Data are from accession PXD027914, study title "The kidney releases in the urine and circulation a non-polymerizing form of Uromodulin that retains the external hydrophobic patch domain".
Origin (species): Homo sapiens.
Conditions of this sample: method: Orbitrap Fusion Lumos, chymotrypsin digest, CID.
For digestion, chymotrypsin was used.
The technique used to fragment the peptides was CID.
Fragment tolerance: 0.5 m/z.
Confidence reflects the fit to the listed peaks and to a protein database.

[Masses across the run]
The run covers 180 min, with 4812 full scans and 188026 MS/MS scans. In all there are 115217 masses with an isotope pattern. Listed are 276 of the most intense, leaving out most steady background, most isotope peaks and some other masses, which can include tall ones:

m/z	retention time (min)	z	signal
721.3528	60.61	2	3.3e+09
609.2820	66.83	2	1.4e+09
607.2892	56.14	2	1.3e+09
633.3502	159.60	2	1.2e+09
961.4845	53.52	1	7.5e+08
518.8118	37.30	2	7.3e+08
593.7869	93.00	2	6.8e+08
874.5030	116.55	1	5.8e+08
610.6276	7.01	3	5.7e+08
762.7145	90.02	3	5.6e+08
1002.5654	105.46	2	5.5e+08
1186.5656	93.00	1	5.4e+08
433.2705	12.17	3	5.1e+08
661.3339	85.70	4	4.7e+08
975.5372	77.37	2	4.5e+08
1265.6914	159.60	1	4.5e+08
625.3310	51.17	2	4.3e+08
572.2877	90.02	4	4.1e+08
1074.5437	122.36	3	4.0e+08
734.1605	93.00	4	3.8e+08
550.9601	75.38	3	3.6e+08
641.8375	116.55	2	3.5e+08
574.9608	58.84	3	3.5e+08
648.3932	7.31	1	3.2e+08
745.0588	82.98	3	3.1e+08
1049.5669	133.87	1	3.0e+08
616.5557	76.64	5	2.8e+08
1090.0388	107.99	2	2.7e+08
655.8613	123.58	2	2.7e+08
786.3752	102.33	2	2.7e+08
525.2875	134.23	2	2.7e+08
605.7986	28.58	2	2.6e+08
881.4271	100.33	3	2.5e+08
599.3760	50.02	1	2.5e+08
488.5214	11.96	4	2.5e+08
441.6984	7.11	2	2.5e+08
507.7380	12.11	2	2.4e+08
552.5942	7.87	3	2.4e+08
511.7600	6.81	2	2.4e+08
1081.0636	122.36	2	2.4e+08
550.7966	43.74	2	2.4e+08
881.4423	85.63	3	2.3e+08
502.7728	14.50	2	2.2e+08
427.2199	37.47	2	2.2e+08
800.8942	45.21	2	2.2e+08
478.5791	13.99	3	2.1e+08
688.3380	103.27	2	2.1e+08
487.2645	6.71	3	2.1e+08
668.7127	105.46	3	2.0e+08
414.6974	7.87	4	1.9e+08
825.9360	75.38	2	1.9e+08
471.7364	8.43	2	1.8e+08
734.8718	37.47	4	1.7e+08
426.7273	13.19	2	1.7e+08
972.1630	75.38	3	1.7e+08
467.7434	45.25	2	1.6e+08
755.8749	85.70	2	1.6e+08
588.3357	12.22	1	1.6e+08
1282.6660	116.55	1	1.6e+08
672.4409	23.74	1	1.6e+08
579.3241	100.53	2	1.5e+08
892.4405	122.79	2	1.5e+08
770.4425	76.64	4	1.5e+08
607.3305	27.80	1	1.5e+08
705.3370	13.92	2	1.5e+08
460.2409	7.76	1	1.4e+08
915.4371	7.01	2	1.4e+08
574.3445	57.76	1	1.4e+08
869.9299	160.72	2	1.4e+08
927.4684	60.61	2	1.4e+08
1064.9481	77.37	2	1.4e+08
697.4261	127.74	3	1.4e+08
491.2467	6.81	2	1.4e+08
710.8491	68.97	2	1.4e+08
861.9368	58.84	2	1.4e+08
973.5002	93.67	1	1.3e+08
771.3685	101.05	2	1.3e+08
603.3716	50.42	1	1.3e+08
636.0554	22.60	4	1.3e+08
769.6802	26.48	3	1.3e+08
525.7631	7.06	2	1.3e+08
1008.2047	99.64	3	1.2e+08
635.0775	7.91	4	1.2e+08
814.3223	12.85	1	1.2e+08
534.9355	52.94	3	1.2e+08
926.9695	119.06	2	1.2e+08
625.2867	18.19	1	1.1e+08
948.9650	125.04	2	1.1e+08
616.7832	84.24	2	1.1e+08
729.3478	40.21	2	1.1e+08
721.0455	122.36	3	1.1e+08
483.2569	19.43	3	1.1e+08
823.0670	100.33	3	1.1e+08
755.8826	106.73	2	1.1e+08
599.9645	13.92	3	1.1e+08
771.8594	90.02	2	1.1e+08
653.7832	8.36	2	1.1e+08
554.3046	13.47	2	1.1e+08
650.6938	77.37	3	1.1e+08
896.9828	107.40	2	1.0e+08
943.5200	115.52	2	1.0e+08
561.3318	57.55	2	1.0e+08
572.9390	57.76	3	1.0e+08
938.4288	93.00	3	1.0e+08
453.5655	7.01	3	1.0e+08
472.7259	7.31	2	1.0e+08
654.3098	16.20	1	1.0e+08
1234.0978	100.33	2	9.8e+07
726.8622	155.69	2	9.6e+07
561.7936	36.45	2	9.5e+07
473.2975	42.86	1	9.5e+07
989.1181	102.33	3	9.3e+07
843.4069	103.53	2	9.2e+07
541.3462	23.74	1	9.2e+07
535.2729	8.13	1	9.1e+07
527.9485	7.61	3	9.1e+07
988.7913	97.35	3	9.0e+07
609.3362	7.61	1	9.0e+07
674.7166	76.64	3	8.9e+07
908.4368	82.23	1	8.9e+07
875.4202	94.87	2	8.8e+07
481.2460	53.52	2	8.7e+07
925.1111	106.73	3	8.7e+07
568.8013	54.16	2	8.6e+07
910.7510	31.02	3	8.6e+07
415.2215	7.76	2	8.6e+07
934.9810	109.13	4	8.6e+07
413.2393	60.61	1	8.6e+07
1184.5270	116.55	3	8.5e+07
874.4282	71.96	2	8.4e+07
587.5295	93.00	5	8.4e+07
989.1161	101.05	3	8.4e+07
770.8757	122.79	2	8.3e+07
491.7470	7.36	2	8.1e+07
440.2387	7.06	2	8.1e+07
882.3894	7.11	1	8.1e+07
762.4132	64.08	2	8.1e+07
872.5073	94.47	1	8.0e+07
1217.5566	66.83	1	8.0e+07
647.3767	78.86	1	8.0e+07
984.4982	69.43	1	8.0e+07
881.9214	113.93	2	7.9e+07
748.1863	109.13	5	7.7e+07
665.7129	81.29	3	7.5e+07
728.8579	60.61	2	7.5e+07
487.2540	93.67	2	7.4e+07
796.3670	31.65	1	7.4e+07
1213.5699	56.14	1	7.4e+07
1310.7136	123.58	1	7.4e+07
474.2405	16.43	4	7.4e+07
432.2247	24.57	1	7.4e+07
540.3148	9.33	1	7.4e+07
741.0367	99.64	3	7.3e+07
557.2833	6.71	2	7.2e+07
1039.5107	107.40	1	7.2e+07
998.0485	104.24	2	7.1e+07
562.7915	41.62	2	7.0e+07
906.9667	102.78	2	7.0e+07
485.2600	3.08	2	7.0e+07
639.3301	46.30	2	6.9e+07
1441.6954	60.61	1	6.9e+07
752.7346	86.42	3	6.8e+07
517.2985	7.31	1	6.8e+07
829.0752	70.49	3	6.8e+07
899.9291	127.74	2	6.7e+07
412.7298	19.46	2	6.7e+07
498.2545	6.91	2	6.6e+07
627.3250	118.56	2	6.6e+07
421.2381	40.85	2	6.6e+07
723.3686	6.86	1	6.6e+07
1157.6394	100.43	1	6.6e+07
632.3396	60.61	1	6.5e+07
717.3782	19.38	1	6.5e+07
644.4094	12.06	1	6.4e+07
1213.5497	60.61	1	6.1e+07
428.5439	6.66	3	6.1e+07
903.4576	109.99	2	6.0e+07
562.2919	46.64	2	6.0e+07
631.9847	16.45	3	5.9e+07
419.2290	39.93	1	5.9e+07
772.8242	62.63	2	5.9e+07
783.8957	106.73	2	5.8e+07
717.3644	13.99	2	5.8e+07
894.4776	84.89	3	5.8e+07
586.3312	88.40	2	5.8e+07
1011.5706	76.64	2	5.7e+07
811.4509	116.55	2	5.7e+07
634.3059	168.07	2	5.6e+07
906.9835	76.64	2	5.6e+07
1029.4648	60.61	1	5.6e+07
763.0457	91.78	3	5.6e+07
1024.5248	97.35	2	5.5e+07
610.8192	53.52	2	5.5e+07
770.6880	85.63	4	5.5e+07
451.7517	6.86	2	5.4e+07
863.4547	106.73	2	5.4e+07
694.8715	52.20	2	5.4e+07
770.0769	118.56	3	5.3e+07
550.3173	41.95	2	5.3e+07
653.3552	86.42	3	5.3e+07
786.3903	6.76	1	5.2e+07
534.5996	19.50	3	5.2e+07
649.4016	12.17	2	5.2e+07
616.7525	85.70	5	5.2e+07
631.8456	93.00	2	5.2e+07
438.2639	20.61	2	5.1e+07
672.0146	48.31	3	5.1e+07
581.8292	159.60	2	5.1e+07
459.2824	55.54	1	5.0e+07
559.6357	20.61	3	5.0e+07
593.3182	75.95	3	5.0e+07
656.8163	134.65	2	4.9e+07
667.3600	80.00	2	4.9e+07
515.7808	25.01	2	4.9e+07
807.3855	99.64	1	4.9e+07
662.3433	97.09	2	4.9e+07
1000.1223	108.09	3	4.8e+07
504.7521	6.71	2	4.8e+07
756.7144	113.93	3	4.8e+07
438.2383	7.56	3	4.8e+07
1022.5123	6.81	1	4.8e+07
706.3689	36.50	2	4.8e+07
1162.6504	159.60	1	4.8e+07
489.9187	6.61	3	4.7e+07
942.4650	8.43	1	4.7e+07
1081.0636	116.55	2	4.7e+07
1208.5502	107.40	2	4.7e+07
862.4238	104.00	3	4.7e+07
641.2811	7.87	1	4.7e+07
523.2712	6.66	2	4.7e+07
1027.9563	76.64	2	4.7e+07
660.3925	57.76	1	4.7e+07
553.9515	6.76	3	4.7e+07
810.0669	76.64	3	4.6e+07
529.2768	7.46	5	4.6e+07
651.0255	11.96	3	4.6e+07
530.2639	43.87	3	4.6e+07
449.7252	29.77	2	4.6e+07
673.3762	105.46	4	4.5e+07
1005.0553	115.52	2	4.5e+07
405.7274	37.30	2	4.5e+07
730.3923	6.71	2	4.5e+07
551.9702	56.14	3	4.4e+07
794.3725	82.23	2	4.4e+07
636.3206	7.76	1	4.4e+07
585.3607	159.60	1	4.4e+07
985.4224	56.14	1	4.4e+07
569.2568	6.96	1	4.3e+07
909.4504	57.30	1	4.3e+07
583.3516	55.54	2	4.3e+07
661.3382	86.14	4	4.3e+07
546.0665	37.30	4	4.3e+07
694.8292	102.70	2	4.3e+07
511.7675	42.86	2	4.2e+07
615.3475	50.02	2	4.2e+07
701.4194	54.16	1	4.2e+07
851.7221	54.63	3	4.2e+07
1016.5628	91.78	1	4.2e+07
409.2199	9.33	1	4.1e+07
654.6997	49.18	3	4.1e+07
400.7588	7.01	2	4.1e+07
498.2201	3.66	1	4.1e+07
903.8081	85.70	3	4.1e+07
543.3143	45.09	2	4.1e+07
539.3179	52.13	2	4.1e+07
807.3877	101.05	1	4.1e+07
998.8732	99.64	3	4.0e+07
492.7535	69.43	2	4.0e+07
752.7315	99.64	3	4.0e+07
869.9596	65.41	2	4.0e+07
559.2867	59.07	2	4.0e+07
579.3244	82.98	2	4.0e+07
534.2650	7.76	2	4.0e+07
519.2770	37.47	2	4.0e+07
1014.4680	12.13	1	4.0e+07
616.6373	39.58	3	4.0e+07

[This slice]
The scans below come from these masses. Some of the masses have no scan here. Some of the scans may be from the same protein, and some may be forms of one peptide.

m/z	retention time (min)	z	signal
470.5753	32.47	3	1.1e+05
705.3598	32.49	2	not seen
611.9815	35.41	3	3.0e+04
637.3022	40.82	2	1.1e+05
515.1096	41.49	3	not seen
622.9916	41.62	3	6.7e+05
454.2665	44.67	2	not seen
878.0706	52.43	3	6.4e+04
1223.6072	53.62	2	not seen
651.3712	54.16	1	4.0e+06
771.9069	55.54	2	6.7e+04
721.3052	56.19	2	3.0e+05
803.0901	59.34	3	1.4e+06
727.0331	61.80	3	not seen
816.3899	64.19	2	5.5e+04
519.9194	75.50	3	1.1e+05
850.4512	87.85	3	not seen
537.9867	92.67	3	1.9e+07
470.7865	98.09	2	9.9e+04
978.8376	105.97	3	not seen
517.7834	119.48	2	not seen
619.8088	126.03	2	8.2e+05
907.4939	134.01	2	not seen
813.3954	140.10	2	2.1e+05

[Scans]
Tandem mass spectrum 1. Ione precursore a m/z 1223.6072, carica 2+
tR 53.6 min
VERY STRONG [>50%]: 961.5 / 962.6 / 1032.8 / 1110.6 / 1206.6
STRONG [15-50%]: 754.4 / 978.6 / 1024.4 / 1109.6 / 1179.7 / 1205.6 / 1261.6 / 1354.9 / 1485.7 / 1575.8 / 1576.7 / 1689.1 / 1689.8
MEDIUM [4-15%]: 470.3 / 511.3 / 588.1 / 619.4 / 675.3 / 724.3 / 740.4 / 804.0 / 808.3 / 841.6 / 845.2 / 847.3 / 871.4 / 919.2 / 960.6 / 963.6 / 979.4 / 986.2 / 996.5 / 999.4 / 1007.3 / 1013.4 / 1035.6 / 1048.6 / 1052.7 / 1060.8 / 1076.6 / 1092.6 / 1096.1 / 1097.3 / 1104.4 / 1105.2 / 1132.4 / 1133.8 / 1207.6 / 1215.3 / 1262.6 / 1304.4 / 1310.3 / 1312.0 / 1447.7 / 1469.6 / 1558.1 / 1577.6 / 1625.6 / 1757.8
Marked peaks: nothing assigned
Leading candidate: unknown

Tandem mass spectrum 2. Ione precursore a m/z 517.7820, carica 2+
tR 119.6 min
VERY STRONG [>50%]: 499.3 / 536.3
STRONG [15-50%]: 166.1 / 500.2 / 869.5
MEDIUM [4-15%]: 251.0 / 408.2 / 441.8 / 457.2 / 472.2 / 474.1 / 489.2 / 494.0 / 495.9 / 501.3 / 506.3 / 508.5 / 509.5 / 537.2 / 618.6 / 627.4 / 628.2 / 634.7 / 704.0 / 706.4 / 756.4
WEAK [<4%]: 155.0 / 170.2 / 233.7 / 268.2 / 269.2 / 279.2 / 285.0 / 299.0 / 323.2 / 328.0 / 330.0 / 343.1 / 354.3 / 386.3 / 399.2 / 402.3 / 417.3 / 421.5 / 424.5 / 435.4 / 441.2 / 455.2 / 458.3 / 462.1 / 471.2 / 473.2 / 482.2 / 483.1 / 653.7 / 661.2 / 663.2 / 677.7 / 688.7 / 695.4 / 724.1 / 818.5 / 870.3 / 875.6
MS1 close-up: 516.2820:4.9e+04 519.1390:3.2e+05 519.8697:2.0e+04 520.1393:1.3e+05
Marked peaks:
166.1	y1
279.2	y2
408.2	y3
536.3	y4
706.4	y6
386.3	b4
499.3	b5
627.4	b6
756.4	b7
869.5	b8
508.5	precursor-18^2+
500.2	b5 isotope
537.2	y4 isotope
870.3	b8 isotope
Leading candidate: SQLGLQELF
Match confidence: firm, 99%
Protein: Alpha-2-antiplasmin (SERPINF2, P08697)

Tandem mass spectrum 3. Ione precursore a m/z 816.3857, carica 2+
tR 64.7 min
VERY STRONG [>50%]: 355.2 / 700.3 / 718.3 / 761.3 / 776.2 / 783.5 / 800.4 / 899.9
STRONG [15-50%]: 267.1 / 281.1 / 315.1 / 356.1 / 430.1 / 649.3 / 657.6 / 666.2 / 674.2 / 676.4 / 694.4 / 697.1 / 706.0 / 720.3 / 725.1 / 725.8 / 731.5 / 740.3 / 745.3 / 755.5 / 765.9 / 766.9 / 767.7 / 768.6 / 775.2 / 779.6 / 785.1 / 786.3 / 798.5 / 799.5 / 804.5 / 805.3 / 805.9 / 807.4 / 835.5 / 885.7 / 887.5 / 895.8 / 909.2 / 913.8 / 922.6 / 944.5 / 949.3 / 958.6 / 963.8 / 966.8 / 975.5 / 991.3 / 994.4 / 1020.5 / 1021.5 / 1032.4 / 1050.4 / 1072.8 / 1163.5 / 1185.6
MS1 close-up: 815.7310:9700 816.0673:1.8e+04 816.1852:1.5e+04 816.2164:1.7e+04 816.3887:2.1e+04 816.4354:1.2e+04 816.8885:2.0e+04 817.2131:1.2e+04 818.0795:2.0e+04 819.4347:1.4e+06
Marked peaks:
674.2	y5
745.3	y6
765.9	y13^2+
887.5	b8
958.6	b9
1185.6	b11
315.1	y2-18
807.4	precursor-18^2+
Leading candidate: TGKQEDDLANINQW
Match confidence: fair, 70%
Not ruled out: anything else - speculative, 30%
Protein: Alpha-2-antiplasmin (SERPINF2, P08697), if the peptide is right

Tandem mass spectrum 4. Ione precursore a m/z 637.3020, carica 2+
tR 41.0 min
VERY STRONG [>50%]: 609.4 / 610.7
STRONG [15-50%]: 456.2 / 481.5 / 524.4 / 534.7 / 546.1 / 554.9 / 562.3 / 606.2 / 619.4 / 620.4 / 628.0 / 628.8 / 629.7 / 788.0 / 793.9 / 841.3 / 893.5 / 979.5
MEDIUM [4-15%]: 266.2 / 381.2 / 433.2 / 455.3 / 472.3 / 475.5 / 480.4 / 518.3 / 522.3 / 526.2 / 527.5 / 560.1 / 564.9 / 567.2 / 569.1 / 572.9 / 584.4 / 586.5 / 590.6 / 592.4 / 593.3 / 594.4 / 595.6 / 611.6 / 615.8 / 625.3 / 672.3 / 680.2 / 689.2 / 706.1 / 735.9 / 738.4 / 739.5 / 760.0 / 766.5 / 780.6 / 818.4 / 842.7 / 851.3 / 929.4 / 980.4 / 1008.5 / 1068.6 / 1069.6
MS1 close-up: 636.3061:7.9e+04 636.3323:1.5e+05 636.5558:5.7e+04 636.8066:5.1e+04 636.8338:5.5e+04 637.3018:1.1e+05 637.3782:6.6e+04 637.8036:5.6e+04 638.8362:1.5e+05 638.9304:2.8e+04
Marked peaks:
480.4	y4
594.4	y5
893.5	y7
1008.5	y8
266.2	b2
381.2	b3
567.2	b4
680.2	b5
851.3	b7
979.5	b8
554.9	b9^2+
980.4	b8 isotope
Leading candidate: HQDWLNGKEF
Match confidence: good, 95%

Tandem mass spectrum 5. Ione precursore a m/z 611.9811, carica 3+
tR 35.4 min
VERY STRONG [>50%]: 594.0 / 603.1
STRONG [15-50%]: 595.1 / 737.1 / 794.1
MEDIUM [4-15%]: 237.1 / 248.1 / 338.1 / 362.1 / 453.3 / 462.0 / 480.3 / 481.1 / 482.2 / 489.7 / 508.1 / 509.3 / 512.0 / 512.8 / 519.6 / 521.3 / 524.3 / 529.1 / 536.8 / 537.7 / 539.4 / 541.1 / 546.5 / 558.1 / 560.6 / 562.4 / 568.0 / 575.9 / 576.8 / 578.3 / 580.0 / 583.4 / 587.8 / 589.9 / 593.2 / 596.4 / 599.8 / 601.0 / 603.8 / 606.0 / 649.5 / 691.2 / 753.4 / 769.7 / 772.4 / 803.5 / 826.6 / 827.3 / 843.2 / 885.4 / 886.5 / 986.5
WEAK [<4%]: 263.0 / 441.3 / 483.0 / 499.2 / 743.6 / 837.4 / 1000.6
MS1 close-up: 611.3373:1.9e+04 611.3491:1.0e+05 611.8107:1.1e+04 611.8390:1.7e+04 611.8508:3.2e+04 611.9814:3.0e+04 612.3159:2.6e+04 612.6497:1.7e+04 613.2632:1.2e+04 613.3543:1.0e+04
Marked peaks:
603.1	y11^2+
737.1	y14^2+
794.1	y15^2+
248.1	b2
362.1	b3
Leading candidate: C[Carbamidomethyl]SNPGIPIGTRKVGSQY
Match confidence: good, 90%
Protein: Complement factor B (CFB, P00751)

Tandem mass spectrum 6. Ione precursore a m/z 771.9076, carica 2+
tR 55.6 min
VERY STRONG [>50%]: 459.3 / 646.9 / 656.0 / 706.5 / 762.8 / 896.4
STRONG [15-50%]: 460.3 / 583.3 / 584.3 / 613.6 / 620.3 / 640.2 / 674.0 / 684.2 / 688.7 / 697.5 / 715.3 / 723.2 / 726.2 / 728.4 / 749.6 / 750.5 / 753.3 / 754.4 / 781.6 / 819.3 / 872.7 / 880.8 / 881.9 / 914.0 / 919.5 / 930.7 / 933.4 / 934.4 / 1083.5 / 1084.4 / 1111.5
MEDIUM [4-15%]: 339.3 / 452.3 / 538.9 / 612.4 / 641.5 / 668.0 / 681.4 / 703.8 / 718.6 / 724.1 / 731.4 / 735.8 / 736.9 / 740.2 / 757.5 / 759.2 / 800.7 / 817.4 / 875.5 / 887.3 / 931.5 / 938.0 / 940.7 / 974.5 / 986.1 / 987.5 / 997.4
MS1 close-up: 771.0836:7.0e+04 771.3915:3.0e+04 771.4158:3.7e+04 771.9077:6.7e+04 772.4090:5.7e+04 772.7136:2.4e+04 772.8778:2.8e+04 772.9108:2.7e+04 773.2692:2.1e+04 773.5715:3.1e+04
Marked peaks: nothing assigned
Leading candidate: not identified

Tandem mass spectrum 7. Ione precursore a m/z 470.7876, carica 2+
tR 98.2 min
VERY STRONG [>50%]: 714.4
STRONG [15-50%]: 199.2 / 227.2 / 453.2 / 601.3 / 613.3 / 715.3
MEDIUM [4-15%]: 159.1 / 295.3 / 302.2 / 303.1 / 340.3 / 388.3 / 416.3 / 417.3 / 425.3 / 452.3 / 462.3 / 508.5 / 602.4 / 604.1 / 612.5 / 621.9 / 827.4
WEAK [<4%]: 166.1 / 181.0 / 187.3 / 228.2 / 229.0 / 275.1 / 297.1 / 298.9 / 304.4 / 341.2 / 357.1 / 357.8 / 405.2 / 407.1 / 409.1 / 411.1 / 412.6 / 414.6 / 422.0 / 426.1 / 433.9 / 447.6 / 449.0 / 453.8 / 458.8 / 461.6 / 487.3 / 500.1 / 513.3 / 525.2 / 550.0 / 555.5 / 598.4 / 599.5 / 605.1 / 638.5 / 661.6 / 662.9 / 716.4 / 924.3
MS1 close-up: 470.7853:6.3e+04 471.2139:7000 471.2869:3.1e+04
Marked peaks:
166.1	y1
303.1	y2
416.3	y3
487.3	y4
601.3	y5
714.4	y6
827.4	y7
227.2	b2
340.3	b3
525.2	b5
199.2	a2
417.3	y3 isotope
602.4	y5 isotope
715.3	y6 isotope
Leading candidate: LLLNAIHF
Match confidence: good, 90%
Protein: Alpha-2-antiplasmin (SERPINF2, P08697)

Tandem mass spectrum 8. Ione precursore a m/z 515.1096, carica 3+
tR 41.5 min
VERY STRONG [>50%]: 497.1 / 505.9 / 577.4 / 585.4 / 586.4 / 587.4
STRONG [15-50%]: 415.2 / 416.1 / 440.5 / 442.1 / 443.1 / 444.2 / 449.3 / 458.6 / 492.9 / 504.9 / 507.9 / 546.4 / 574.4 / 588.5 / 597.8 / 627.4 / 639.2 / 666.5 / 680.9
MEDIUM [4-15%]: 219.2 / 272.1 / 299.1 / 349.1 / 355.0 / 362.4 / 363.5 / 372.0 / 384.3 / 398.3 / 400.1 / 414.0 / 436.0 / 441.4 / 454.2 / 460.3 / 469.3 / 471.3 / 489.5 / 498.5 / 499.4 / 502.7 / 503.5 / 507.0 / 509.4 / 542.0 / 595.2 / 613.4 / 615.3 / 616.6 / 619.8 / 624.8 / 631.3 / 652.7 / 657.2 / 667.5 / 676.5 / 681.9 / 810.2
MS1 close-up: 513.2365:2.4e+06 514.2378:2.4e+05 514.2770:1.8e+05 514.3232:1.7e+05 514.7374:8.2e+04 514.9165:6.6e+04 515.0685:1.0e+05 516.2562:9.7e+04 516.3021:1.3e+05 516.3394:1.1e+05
Marked peaks: nothing assigned
Leading candidate: no peptide assigned

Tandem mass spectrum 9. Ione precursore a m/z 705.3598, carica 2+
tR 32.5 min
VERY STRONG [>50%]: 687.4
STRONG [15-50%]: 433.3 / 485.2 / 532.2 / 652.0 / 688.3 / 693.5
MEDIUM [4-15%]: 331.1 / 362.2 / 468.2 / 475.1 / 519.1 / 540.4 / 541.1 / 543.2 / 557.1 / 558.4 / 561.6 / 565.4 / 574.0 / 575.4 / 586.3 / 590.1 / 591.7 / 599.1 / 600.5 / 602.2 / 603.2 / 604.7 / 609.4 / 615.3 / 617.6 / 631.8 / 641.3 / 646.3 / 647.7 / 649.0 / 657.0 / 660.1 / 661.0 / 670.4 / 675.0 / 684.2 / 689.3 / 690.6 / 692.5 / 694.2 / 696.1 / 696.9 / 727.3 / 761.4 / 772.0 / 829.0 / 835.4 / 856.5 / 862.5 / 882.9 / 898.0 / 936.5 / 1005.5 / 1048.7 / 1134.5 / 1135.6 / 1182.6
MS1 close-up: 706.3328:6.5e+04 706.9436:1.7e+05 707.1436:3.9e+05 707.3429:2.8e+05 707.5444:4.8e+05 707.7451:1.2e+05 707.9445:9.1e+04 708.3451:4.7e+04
Marked peaks:
362.2	y3
835.4	y7
1005.5	y9
1134.5	y10
641.3	y11^2+
575.4	b5
646.3	b6
1048.7	b9
1135.6	b10
586.3	y5-18
558.4	b5-17
Leading candidate: KFEGIAC[Carbamidomethyl]EISKQ
Match confidence: good, 90%
Protein: Complement component C9 (C9, P02748)

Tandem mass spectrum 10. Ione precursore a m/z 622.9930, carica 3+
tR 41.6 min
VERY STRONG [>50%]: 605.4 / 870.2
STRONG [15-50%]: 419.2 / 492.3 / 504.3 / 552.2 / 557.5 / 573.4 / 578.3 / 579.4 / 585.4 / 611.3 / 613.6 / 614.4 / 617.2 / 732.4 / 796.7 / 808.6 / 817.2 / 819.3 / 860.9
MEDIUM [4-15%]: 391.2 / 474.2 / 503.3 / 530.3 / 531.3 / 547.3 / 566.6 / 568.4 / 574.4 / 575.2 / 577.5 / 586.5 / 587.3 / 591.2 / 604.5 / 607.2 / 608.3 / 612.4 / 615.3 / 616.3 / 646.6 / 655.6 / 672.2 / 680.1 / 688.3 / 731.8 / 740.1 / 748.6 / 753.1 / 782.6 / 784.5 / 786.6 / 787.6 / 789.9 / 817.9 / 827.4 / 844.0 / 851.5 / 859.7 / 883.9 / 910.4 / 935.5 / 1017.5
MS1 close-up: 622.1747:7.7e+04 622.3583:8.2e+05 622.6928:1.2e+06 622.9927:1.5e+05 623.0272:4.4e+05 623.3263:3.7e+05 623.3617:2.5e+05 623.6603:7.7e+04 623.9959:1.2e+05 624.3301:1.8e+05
Marked peaks:
604.5	y5
732.4	y6
611.3	y10^2+
796.7	y14^2+
870.2	y15^2+
575.2	b5
935.5	b8
817.2	b14^2+
617.2	precursor-18^3+
Leading candidate: KFEGIAC[Carbamidomethyl]EISKQKISE
Match confidence: firm, 99%
Protein: Complement component C9 (C9, P02748)

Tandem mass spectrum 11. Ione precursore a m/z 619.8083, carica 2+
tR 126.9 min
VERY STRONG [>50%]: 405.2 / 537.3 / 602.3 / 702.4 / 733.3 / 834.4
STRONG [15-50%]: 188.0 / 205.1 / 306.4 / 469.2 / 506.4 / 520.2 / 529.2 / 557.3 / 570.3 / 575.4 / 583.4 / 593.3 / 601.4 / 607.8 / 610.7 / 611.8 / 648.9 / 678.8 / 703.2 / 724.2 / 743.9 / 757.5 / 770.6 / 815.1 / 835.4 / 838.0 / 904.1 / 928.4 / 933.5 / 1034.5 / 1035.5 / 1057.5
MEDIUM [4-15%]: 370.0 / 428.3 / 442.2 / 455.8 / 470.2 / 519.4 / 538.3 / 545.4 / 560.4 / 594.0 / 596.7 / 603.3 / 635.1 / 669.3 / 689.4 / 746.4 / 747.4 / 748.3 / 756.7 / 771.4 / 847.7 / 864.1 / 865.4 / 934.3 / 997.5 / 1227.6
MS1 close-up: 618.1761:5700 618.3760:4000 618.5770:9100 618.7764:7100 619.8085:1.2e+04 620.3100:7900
Marked peaks:
205.1	y1
405.2	y3
506.4	y4
702.4	y6
928.4	y8
537.3	b4
733.3	b6
834.4	b7
933.5	b8
1034.5	b9
1057.5	y9-18
610.7	precursor-18^2+
538.3	b4 isotope
703.2	y6 isotope
835.4	b7 isotope
934.3	b8 isotope
1035.5	b9 isotope
Leading candidate: YFPEPVTVTW
Match confidence: firm, 99%

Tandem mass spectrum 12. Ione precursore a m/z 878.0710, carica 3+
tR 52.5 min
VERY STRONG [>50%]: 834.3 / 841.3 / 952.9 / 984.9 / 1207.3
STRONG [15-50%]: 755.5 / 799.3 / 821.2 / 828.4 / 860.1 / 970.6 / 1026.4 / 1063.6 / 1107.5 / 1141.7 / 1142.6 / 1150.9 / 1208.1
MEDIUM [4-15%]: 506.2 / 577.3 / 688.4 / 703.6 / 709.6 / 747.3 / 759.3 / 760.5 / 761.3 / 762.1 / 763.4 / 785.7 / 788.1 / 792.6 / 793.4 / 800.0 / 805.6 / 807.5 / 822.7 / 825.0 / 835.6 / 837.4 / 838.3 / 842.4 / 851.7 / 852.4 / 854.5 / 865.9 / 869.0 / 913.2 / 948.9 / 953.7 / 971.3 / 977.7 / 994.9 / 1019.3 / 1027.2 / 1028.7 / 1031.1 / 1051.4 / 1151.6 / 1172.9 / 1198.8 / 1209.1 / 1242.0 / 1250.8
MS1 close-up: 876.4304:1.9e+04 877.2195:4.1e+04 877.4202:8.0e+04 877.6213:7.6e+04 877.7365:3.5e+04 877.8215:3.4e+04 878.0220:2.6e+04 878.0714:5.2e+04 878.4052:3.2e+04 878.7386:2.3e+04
Marked peaks:
506.2	y5
577.3	y6
807.5	y8
805.6	b7
688.4	b12^2+
913.2	b15^2+
977.7	b16^2+
1063.6	b18^2+
1150.9	b20^2+
1207.3	b21^2+
1250.8	b22^2+
834.3	b22^3+
759.3	b13-18^2+
1141.7	b20-18^2+
Leading candidate: KFTPTETNKAEQC[Carbamidomethyl]C[Carbamidomethyl]EETASSISL isolated at M+1
Match confidence: fair, 80%
Not ruled out: KFTPTETN[Deamidated]KAEQC[Carbamidomethyl]C[Carbamidomethyl]EETASSISL - speculative, 5%
Deamidation and a 13C precursor both add about 1 Da.
Protein: Complement component C9 (C9, P02748)

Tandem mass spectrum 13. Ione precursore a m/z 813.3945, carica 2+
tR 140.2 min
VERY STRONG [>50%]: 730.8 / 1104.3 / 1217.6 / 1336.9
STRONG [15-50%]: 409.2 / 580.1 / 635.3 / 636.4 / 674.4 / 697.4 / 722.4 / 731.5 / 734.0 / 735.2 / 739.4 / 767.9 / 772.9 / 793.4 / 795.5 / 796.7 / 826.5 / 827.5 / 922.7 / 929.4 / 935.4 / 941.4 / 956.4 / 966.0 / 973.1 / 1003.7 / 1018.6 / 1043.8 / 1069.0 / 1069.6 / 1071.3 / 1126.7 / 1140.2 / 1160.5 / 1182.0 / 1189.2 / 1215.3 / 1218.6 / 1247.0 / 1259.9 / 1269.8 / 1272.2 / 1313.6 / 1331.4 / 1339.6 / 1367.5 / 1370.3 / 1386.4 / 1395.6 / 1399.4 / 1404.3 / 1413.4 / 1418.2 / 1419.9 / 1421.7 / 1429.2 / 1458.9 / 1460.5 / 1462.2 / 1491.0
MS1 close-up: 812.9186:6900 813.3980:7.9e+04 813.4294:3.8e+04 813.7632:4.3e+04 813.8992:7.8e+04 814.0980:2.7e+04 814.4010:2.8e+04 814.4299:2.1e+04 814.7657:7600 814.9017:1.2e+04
Marked peaks:
409.2	y3
929.4	y7
1269.8	y10
635.3	y10^2+
697.4	b6
826.5	b7
941.4	b8
1104.3	b9
1217.6	b10
730.8	b12^2+
1313.6	b11-18
1218.6	b10 isotope
Leading candidate: NLERAIEDYINEF
Match confidence: firm, 99%
Protein: Complement component C9 (C9, P02748)

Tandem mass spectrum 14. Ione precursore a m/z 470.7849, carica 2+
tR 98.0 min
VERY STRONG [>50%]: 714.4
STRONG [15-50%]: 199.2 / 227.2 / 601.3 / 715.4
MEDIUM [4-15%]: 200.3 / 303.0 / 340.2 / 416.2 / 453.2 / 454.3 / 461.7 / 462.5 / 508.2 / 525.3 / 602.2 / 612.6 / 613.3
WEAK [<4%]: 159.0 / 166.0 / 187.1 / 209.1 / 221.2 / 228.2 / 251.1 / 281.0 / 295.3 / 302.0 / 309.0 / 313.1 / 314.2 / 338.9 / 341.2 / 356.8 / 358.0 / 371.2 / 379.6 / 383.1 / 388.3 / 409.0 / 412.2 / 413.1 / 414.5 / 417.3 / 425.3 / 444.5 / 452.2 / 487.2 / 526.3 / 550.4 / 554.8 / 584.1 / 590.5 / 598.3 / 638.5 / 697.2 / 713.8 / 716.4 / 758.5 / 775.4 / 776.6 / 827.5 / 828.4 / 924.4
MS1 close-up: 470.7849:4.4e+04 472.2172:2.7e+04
Same precursor as scan 7 and at about the same time. Recurring here: that scan's b3, b5, y2, y3, y4, y5, y6 and y7.
Marked peaks:
303.0	y2
416.2	y3
487.2	y4
601.3	y5
714.4	y6
827.5	y7
227.2	b2
340.2	b3
454.3	b4
525.3	b5
775.4	b7
758.5	b7-17
199.2	a2
417.3	y3 isotope
526.3	b5 isotope
602.2	y5 isotope
715.4	y6 isotope
776.6	b7 isotope
828.4	y7 isotope
Leading candidate: LLLNAIHF
Match confidence: firm, 99%
Protein: Alpha-2-antiplasmin (SERPINF2, P08697)

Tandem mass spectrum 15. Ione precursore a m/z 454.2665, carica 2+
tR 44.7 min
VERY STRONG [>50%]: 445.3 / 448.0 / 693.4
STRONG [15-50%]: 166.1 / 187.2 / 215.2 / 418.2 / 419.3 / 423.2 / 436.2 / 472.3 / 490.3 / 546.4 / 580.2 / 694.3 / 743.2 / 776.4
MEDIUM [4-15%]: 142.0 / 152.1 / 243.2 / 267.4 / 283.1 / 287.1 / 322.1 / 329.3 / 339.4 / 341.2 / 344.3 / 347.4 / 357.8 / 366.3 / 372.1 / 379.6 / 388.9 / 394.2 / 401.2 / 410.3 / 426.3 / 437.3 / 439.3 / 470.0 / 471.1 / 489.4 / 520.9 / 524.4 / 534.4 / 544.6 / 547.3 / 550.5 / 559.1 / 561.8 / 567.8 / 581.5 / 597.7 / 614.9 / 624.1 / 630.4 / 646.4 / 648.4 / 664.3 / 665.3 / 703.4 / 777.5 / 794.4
Marked peaks:
418.2	y4
489.4	y5
546.4	y6
693.4	y7
347.4	y7^2+
794.4	y8
215.2	b2
490.3	b5
648.4	b7
776.4	b8
243.2	y2-17
630.4	b7-18
187.2	a2
344.3	y3-17 or b3-18
401.2	b4-18 or y4-17
472.3	b5-18 or y5-17
445.3	precursor-18^2+
694.3	y7 isotope
Leading candidate: LTFGAGTKL
Match confidence: fair, 65%
Not ruled out: ITFGAGTKL - speculative, 35%
Leucine and isoleucine cannot be told apart here.

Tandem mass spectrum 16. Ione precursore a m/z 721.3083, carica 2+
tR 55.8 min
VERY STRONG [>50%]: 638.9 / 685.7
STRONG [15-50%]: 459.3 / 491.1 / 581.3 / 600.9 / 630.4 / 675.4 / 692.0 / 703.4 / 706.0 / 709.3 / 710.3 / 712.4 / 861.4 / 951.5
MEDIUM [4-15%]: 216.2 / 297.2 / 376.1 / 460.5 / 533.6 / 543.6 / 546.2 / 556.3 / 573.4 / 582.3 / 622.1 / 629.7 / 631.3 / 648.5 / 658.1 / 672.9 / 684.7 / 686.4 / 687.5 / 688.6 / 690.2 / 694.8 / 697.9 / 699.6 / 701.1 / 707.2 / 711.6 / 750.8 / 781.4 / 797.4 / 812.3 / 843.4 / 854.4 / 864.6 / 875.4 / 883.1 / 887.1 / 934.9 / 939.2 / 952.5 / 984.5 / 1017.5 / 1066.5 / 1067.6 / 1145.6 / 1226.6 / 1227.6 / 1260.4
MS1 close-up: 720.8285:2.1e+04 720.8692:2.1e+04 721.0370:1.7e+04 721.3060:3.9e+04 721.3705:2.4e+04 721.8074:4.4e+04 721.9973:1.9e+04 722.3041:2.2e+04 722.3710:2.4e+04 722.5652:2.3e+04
Marked peaks:
297.2	y2
581.3	y4
854.4	y6
951.5	y7
1066.5	y8
1226.6	y9
216.2	b2
376.1	b3
491.1	b4
861.4	b7
1017.5	b8
1145.6	b9
573.4	b9^2+
638.9	b10^2+
843.4	b7-18
712.4	precursor-18^2+
582.3	y4 isotope
952.5	y7 isotope
1067.6	y8 isotope
1227.6	y9 isotope
Leading candidate: SQC[Carbamidomethyl]DPC[Carbamidomethyl]LRQMF
Match confidence: firm, 99%
Protein: Complement component C9 (C9, P02748)

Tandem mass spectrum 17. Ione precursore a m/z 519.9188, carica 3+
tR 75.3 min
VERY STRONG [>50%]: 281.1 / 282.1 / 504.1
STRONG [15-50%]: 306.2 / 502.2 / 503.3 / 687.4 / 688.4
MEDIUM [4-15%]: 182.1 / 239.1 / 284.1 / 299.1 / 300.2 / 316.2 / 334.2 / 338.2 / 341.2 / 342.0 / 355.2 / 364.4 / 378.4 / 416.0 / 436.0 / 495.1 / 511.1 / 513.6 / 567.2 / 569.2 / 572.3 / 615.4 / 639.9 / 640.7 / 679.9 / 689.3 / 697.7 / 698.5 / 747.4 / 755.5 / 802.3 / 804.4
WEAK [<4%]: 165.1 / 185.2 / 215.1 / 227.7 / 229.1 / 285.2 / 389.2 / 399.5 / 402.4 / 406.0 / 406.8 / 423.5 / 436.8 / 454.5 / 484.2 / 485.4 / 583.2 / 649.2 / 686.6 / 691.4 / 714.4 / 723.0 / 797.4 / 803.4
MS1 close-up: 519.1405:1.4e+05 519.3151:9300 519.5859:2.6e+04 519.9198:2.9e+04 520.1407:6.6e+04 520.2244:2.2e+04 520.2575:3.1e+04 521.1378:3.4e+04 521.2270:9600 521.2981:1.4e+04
Marked peaks:
182.1	y1
572.3	y4
687.4	y5
802.3	y6
185.2	b2
341.2	b3
569.2	b5
755.5	b6
436.0	b7^2+
688.4	b11^2+
803.4	y6 isotope
Leading candidate: LARIDWDDDKFY isolated at M+1
Match confidence: good, 90%
Not ruled out: WLARIDDDDKFY isolated at M+1 - speculative, 10%
More than one sequence is compatible with the scan.
Protein: Immunoglobulin heavy variable 2-70D (IGHV2-70D, A0A0C4DH43)

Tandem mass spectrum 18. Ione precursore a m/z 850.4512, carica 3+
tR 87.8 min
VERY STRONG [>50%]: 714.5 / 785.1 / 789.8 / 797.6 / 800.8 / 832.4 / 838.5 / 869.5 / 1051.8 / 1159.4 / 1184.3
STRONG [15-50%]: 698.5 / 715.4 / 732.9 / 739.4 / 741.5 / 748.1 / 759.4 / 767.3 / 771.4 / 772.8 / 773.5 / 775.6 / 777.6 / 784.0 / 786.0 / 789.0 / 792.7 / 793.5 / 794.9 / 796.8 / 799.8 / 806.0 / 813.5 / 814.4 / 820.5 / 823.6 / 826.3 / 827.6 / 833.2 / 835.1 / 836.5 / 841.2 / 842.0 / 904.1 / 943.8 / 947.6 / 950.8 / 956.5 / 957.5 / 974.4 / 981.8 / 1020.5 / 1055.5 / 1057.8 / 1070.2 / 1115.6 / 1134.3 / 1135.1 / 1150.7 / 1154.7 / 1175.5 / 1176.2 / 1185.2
Marked peaks:
869.5	y8
956.5	y9
1055.5	y10
1154.7	y11
1175.5	y22^2+
698.5	b13^2+
748.1	b14^2+
797.6	b15^2+
841.2	b16^2+
1051.8	b20^2+
1115.6	b21^2+
1159.4	b22^2+
957.5	y9 isotope
Leading candidate: QAPDLRGISEQSLVVSGVQHQSTL
Match confidence: good, 90%
Protein: Alpha-2-antiplasmin (SERPINF2, P08697)

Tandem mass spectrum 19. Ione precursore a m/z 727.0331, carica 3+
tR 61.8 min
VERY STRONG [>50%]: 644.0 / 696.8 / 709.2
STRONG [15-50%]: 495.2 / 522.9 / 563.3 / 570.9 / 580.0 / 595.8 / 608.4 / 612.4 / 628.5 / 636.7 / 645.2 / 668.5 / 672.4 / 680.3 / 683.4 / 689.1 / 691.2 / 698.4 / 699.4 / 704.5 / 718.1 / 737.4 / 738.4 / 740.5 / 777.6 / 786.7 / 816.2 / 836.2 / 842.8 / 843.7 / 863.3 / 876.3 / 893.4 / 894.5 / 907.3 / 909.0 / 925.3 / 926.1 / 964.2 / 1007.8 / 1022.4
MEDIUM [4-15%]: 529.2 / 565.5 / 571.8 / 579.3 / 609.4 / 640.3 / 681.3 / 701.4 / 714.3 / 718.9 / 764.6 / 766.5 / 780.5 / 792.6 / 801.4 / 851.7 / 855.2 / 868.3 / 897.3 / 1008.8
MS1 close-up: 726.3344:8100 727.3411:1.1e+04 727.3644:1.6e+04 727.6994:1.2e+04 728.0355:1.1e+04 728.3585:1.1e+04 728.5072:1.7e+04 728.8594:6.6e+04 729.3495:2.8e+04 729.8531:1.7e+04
Marked peaks:
495.2	y5
608.4	y6
737.4	y7
893.4	y9
1022.4	y10
636.7	y18^3+
522.9	b10^2+
579.3	b11^2+
644.0	b12^2+
672.4	b13^2+
786.7	b15^2+
964.2	b19^2+
1007.8	b20^2+
609.4	y6 isotope
894.5	y9 isotope
Leading candidate: SLARPQGSC[Carbamidomethyl]SLEGVEIKGGSF
Match confidence: firm, 99%
Protein: Complement factor B (CFB, P00751)

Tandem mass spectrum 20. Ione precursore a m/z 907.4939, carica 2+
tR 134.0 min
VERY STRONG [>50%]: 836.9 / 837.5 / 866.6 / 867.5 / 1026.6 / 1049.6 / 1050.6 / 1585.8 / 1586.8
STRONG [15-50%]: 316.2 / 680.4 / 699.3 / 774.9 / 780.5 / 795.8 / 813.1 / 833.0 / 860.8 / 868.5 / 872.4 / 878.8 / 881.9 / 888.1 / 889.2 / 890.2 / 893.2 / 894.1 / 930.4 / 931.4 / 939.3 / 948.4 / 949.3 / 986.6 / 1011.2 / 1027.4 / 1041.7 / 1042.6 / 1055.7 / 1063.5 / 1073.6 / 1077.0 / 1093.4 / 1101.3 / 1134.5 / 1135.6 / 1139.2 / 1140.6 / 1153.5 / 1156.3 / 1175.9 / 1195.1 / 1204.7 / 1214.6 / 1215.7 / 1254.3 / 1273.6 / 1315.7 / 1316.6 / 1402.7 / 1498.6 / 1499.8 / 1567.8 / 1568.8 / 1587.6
Marked peaks:
316.2	y3
866.6	y8
1026.6	y9
1214.6	y11
1315.7	y12
948.4	b9
1498.6	b14
1585.8	b15
930.4	b9-18
1567.8	b15-18
949.3	b9 isotope
1027.4	y9 isotope
1215.7	y11 isotope
Leading candidate: SLVAQTSTC[Carbamidomethyl]PNLILSPL
Match confidence: good, 90%
Protein: Alpha-2-antiplasmin (SERPINF2, P08697)

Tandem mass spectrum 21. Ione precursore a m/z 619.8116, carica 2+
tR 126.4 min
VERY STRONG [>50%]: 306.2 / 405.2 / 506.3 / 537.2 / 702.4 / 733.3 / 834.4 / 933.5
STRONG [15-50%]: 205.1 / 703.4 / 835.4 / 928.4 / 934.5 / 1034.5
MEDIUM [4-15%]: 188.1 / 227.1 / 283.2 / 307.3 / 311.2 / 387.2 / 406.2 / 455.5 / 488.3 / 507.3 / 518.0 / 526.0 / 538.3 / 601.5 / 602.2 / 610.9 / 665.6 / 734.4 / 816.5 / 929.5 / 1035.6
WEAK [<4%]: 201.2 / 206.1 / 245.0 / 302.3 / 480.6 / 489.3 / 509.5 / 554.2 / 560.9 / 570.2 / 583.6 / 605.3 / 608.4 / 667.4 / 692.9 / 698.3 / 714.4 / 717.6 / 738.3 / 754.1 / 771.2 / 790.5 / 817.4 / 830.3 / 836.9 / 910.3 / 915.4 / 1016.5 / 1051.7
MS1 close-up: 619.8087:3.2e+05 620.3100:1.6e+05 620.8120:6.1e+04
The same precursor as scan 11. Recurring here: scan 11's b7, b8, b9, y1, y3, y4, y6 and y8.
Marked peaks:
205.1	y1
306.2	y2
405.2	y3
506.3	y4
605.3	y5
702.4	y6
928.4	y8
311.2	b2
537.2	b4
733.3	b6
834.4	b7
933.5	b8
1034.5	b9
188.1	y1-17
387.2	y3-18
488.3	y4-18
816.5	b7-18
915.4	b8-18
1016.5	b9-18
283.2	a2
610.9	precursor-18^2+
406.2	y3 isotope
507.3	y4 isotope
538.3	b4 isotope
703.4	y6 isotope
734.4	b6 isotope
817.4	b7-18 isotope
835.4	b7 isotope
929.5	y8 isotope
934.5	b8 isotope
1035.6	b9 isotope
Leading candidate: YFPEPVTVTW
Match confidence: firm, 99%

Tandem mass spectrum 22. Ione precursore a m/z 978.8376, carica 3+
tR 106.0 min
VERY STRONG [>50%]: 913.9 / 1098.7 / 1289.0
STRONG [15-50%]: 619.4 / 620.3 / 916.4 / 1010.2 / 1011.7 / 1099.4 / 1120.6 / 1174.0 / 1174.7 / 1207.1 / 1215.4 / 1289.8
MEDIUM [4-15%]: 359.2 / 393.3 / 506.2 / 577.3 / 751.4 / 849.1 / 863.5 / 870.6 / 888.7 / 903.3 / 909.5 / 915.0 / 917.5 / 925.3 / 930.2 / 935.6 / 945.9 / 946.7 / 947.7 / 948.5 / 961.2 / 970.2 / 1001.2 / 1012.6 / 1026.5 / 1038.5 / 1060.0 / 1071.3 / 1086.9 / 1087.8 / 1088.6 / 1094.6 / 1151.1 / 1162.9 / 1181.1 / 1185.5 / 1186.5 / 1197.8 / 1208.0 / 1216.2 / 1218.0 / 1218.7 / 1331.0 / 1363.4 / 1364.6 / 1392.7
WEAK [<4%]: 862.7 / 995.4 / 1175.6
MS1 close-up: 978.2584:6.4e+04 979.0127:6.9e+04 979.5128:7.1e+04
Marked peaks:
359.2	y3
506.2	y4
916.4	y8
925.3	b16^2+
1010.2	b18^2+
1151.1	b21^2+
1215.4	b22^2+
1289.0	b23^2+
751.4	b13-18^2+
Leading candidate: KFEGIAC[Carbamidomethyl]EISKQKISEGLPALEFPNE
Match confidence: good, 90%
Protein: Complement component C9 (C9, P02748)

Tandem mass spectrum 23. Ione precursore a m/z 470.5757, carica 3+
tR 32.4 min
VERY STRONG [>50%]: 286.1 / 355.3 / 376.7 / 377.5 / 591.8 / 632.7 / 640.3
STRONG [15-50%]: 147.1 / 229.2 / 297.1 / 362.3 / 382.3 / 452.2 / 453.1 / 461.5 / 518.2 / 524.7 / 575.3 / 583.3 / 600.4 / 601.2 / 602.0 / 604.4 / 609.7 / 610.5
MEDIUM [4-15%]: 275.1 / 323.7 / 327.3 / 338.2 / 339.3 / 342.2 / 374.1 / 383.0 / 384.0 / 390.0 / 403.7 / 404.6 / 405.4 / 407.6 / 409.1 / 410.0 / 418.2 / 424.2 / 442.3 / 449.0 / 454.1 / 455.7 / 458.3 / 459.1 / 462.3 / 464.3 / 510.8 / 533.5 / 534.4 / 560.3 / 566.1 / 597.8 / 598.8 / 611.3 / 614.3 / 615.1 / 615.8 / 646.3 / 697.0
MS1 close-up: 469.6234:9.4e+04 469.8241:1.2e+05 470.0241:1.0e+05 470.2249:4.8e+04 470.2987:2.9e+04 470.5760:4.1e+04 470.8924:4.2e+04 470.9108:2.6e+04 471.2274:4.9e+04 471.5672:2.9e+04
The same neutral mass as scan 9, in a different charge state and at about the same time. Shared peaks include that scan's b5, b6 and y3.
Marked peaks:
147.1	y1
275.1	y2
362.3	y3
604.4	y5
383.0	y6^2+
418.2	y7^2+
575.3	b5
646.3	b6
323.7	b6^2+
403.7	b7^2+
524.7	b9^2+
632.7	b11^2+
458.3	y4-17
Leading candidate: KFEGIAC[Carbamidomethyl]EISKQ
Match confidence: firm, 99%
Protein: Complement component C9 (C9, P02748)

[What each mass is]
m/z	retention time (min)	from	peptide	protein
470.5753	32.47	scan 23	KFEGIAC[Carbamidomethyl]EISKQ	C9
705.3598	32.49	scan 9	KFEGIAC[Carbamidomethyl]EISKQ	C9
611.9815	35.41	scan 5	C[Carbamidomethyl]SNPGIPIGTRKVGSQY	CFB
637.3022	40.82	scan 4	HQDWLNGKEF	-
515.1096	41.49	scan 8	unassigned	-
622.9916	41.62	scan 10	KFEGIAC[Carbamidomethyl]EISKQKISE	C9
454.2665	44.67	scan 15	LTFGAGTKL (I or L uncertain)	-
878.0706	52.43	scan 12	KFTPTETNKAEQC[Carbamidomethyl]C[Carbamidomethyl]EETASSISL isolated at M+1 (uncertain)	C9
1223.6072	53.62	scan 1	unassigned	-
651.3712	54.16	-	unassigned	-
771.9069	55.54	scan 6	unassigned	-
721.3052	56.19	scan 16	SQC[Carbamidomethyl]DPC[Carbamidomethyl]LRQMF	C9
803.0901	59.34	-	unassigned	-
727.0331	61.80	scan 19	SLARPQGSC[Carbamidomethyl]SLEGVEIKGGSF	CFB
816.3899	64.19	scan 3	TGKQEDDLANINQW (uncertain)	SERPINF2, if the peptide is right
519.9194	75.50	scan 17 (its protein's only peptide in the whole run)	LARIDWDDDKFY isolated at M+1	IGHV2-70D (rests on one peptide)
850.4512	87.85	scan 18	QAPDLRGISEQSLVVSGVQHQSTL	SERPINF2
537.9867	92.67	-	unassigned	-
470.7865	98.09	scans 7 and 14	LLLNAIHF	SERPINF2
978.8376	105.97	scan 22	KFEGIAC[Carbamidomethyl]EISKQKISEGLPALEFPNE	C9
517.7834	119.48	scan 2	SQLGLQELF	SERPINF2
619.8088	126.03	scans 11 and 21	YFPEPVTVTW	-
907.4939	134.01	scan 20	SLVAQTSTC[Carbamidomethyl]PNLILSPL	SERPINF2
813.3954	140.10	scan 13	NLERAIEDYINEF	C9

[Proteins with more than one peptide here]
- Scans 2, 7, 14, 18 and 20: 4 peptides of Alpha-2-antiplasmin (SERPINF2, P08697). These scans cover residues 95-111, 230-237 and 352-384 of its 491 residues. Scan 3 may belong here too.
- Scans 5 and 19: 2 peptides of Complement factor B (CFB, P00751). These scans cover residues 29-49 and 165-181 of its 764 residues.
- Scans 9, 10, 12, 13, 16, 22 and 23: 6 peptides of Complement component C9 (C9, P02748). These scans cover residues 52-62, 242-264, 493-505 and 533-558 of its 559 residues.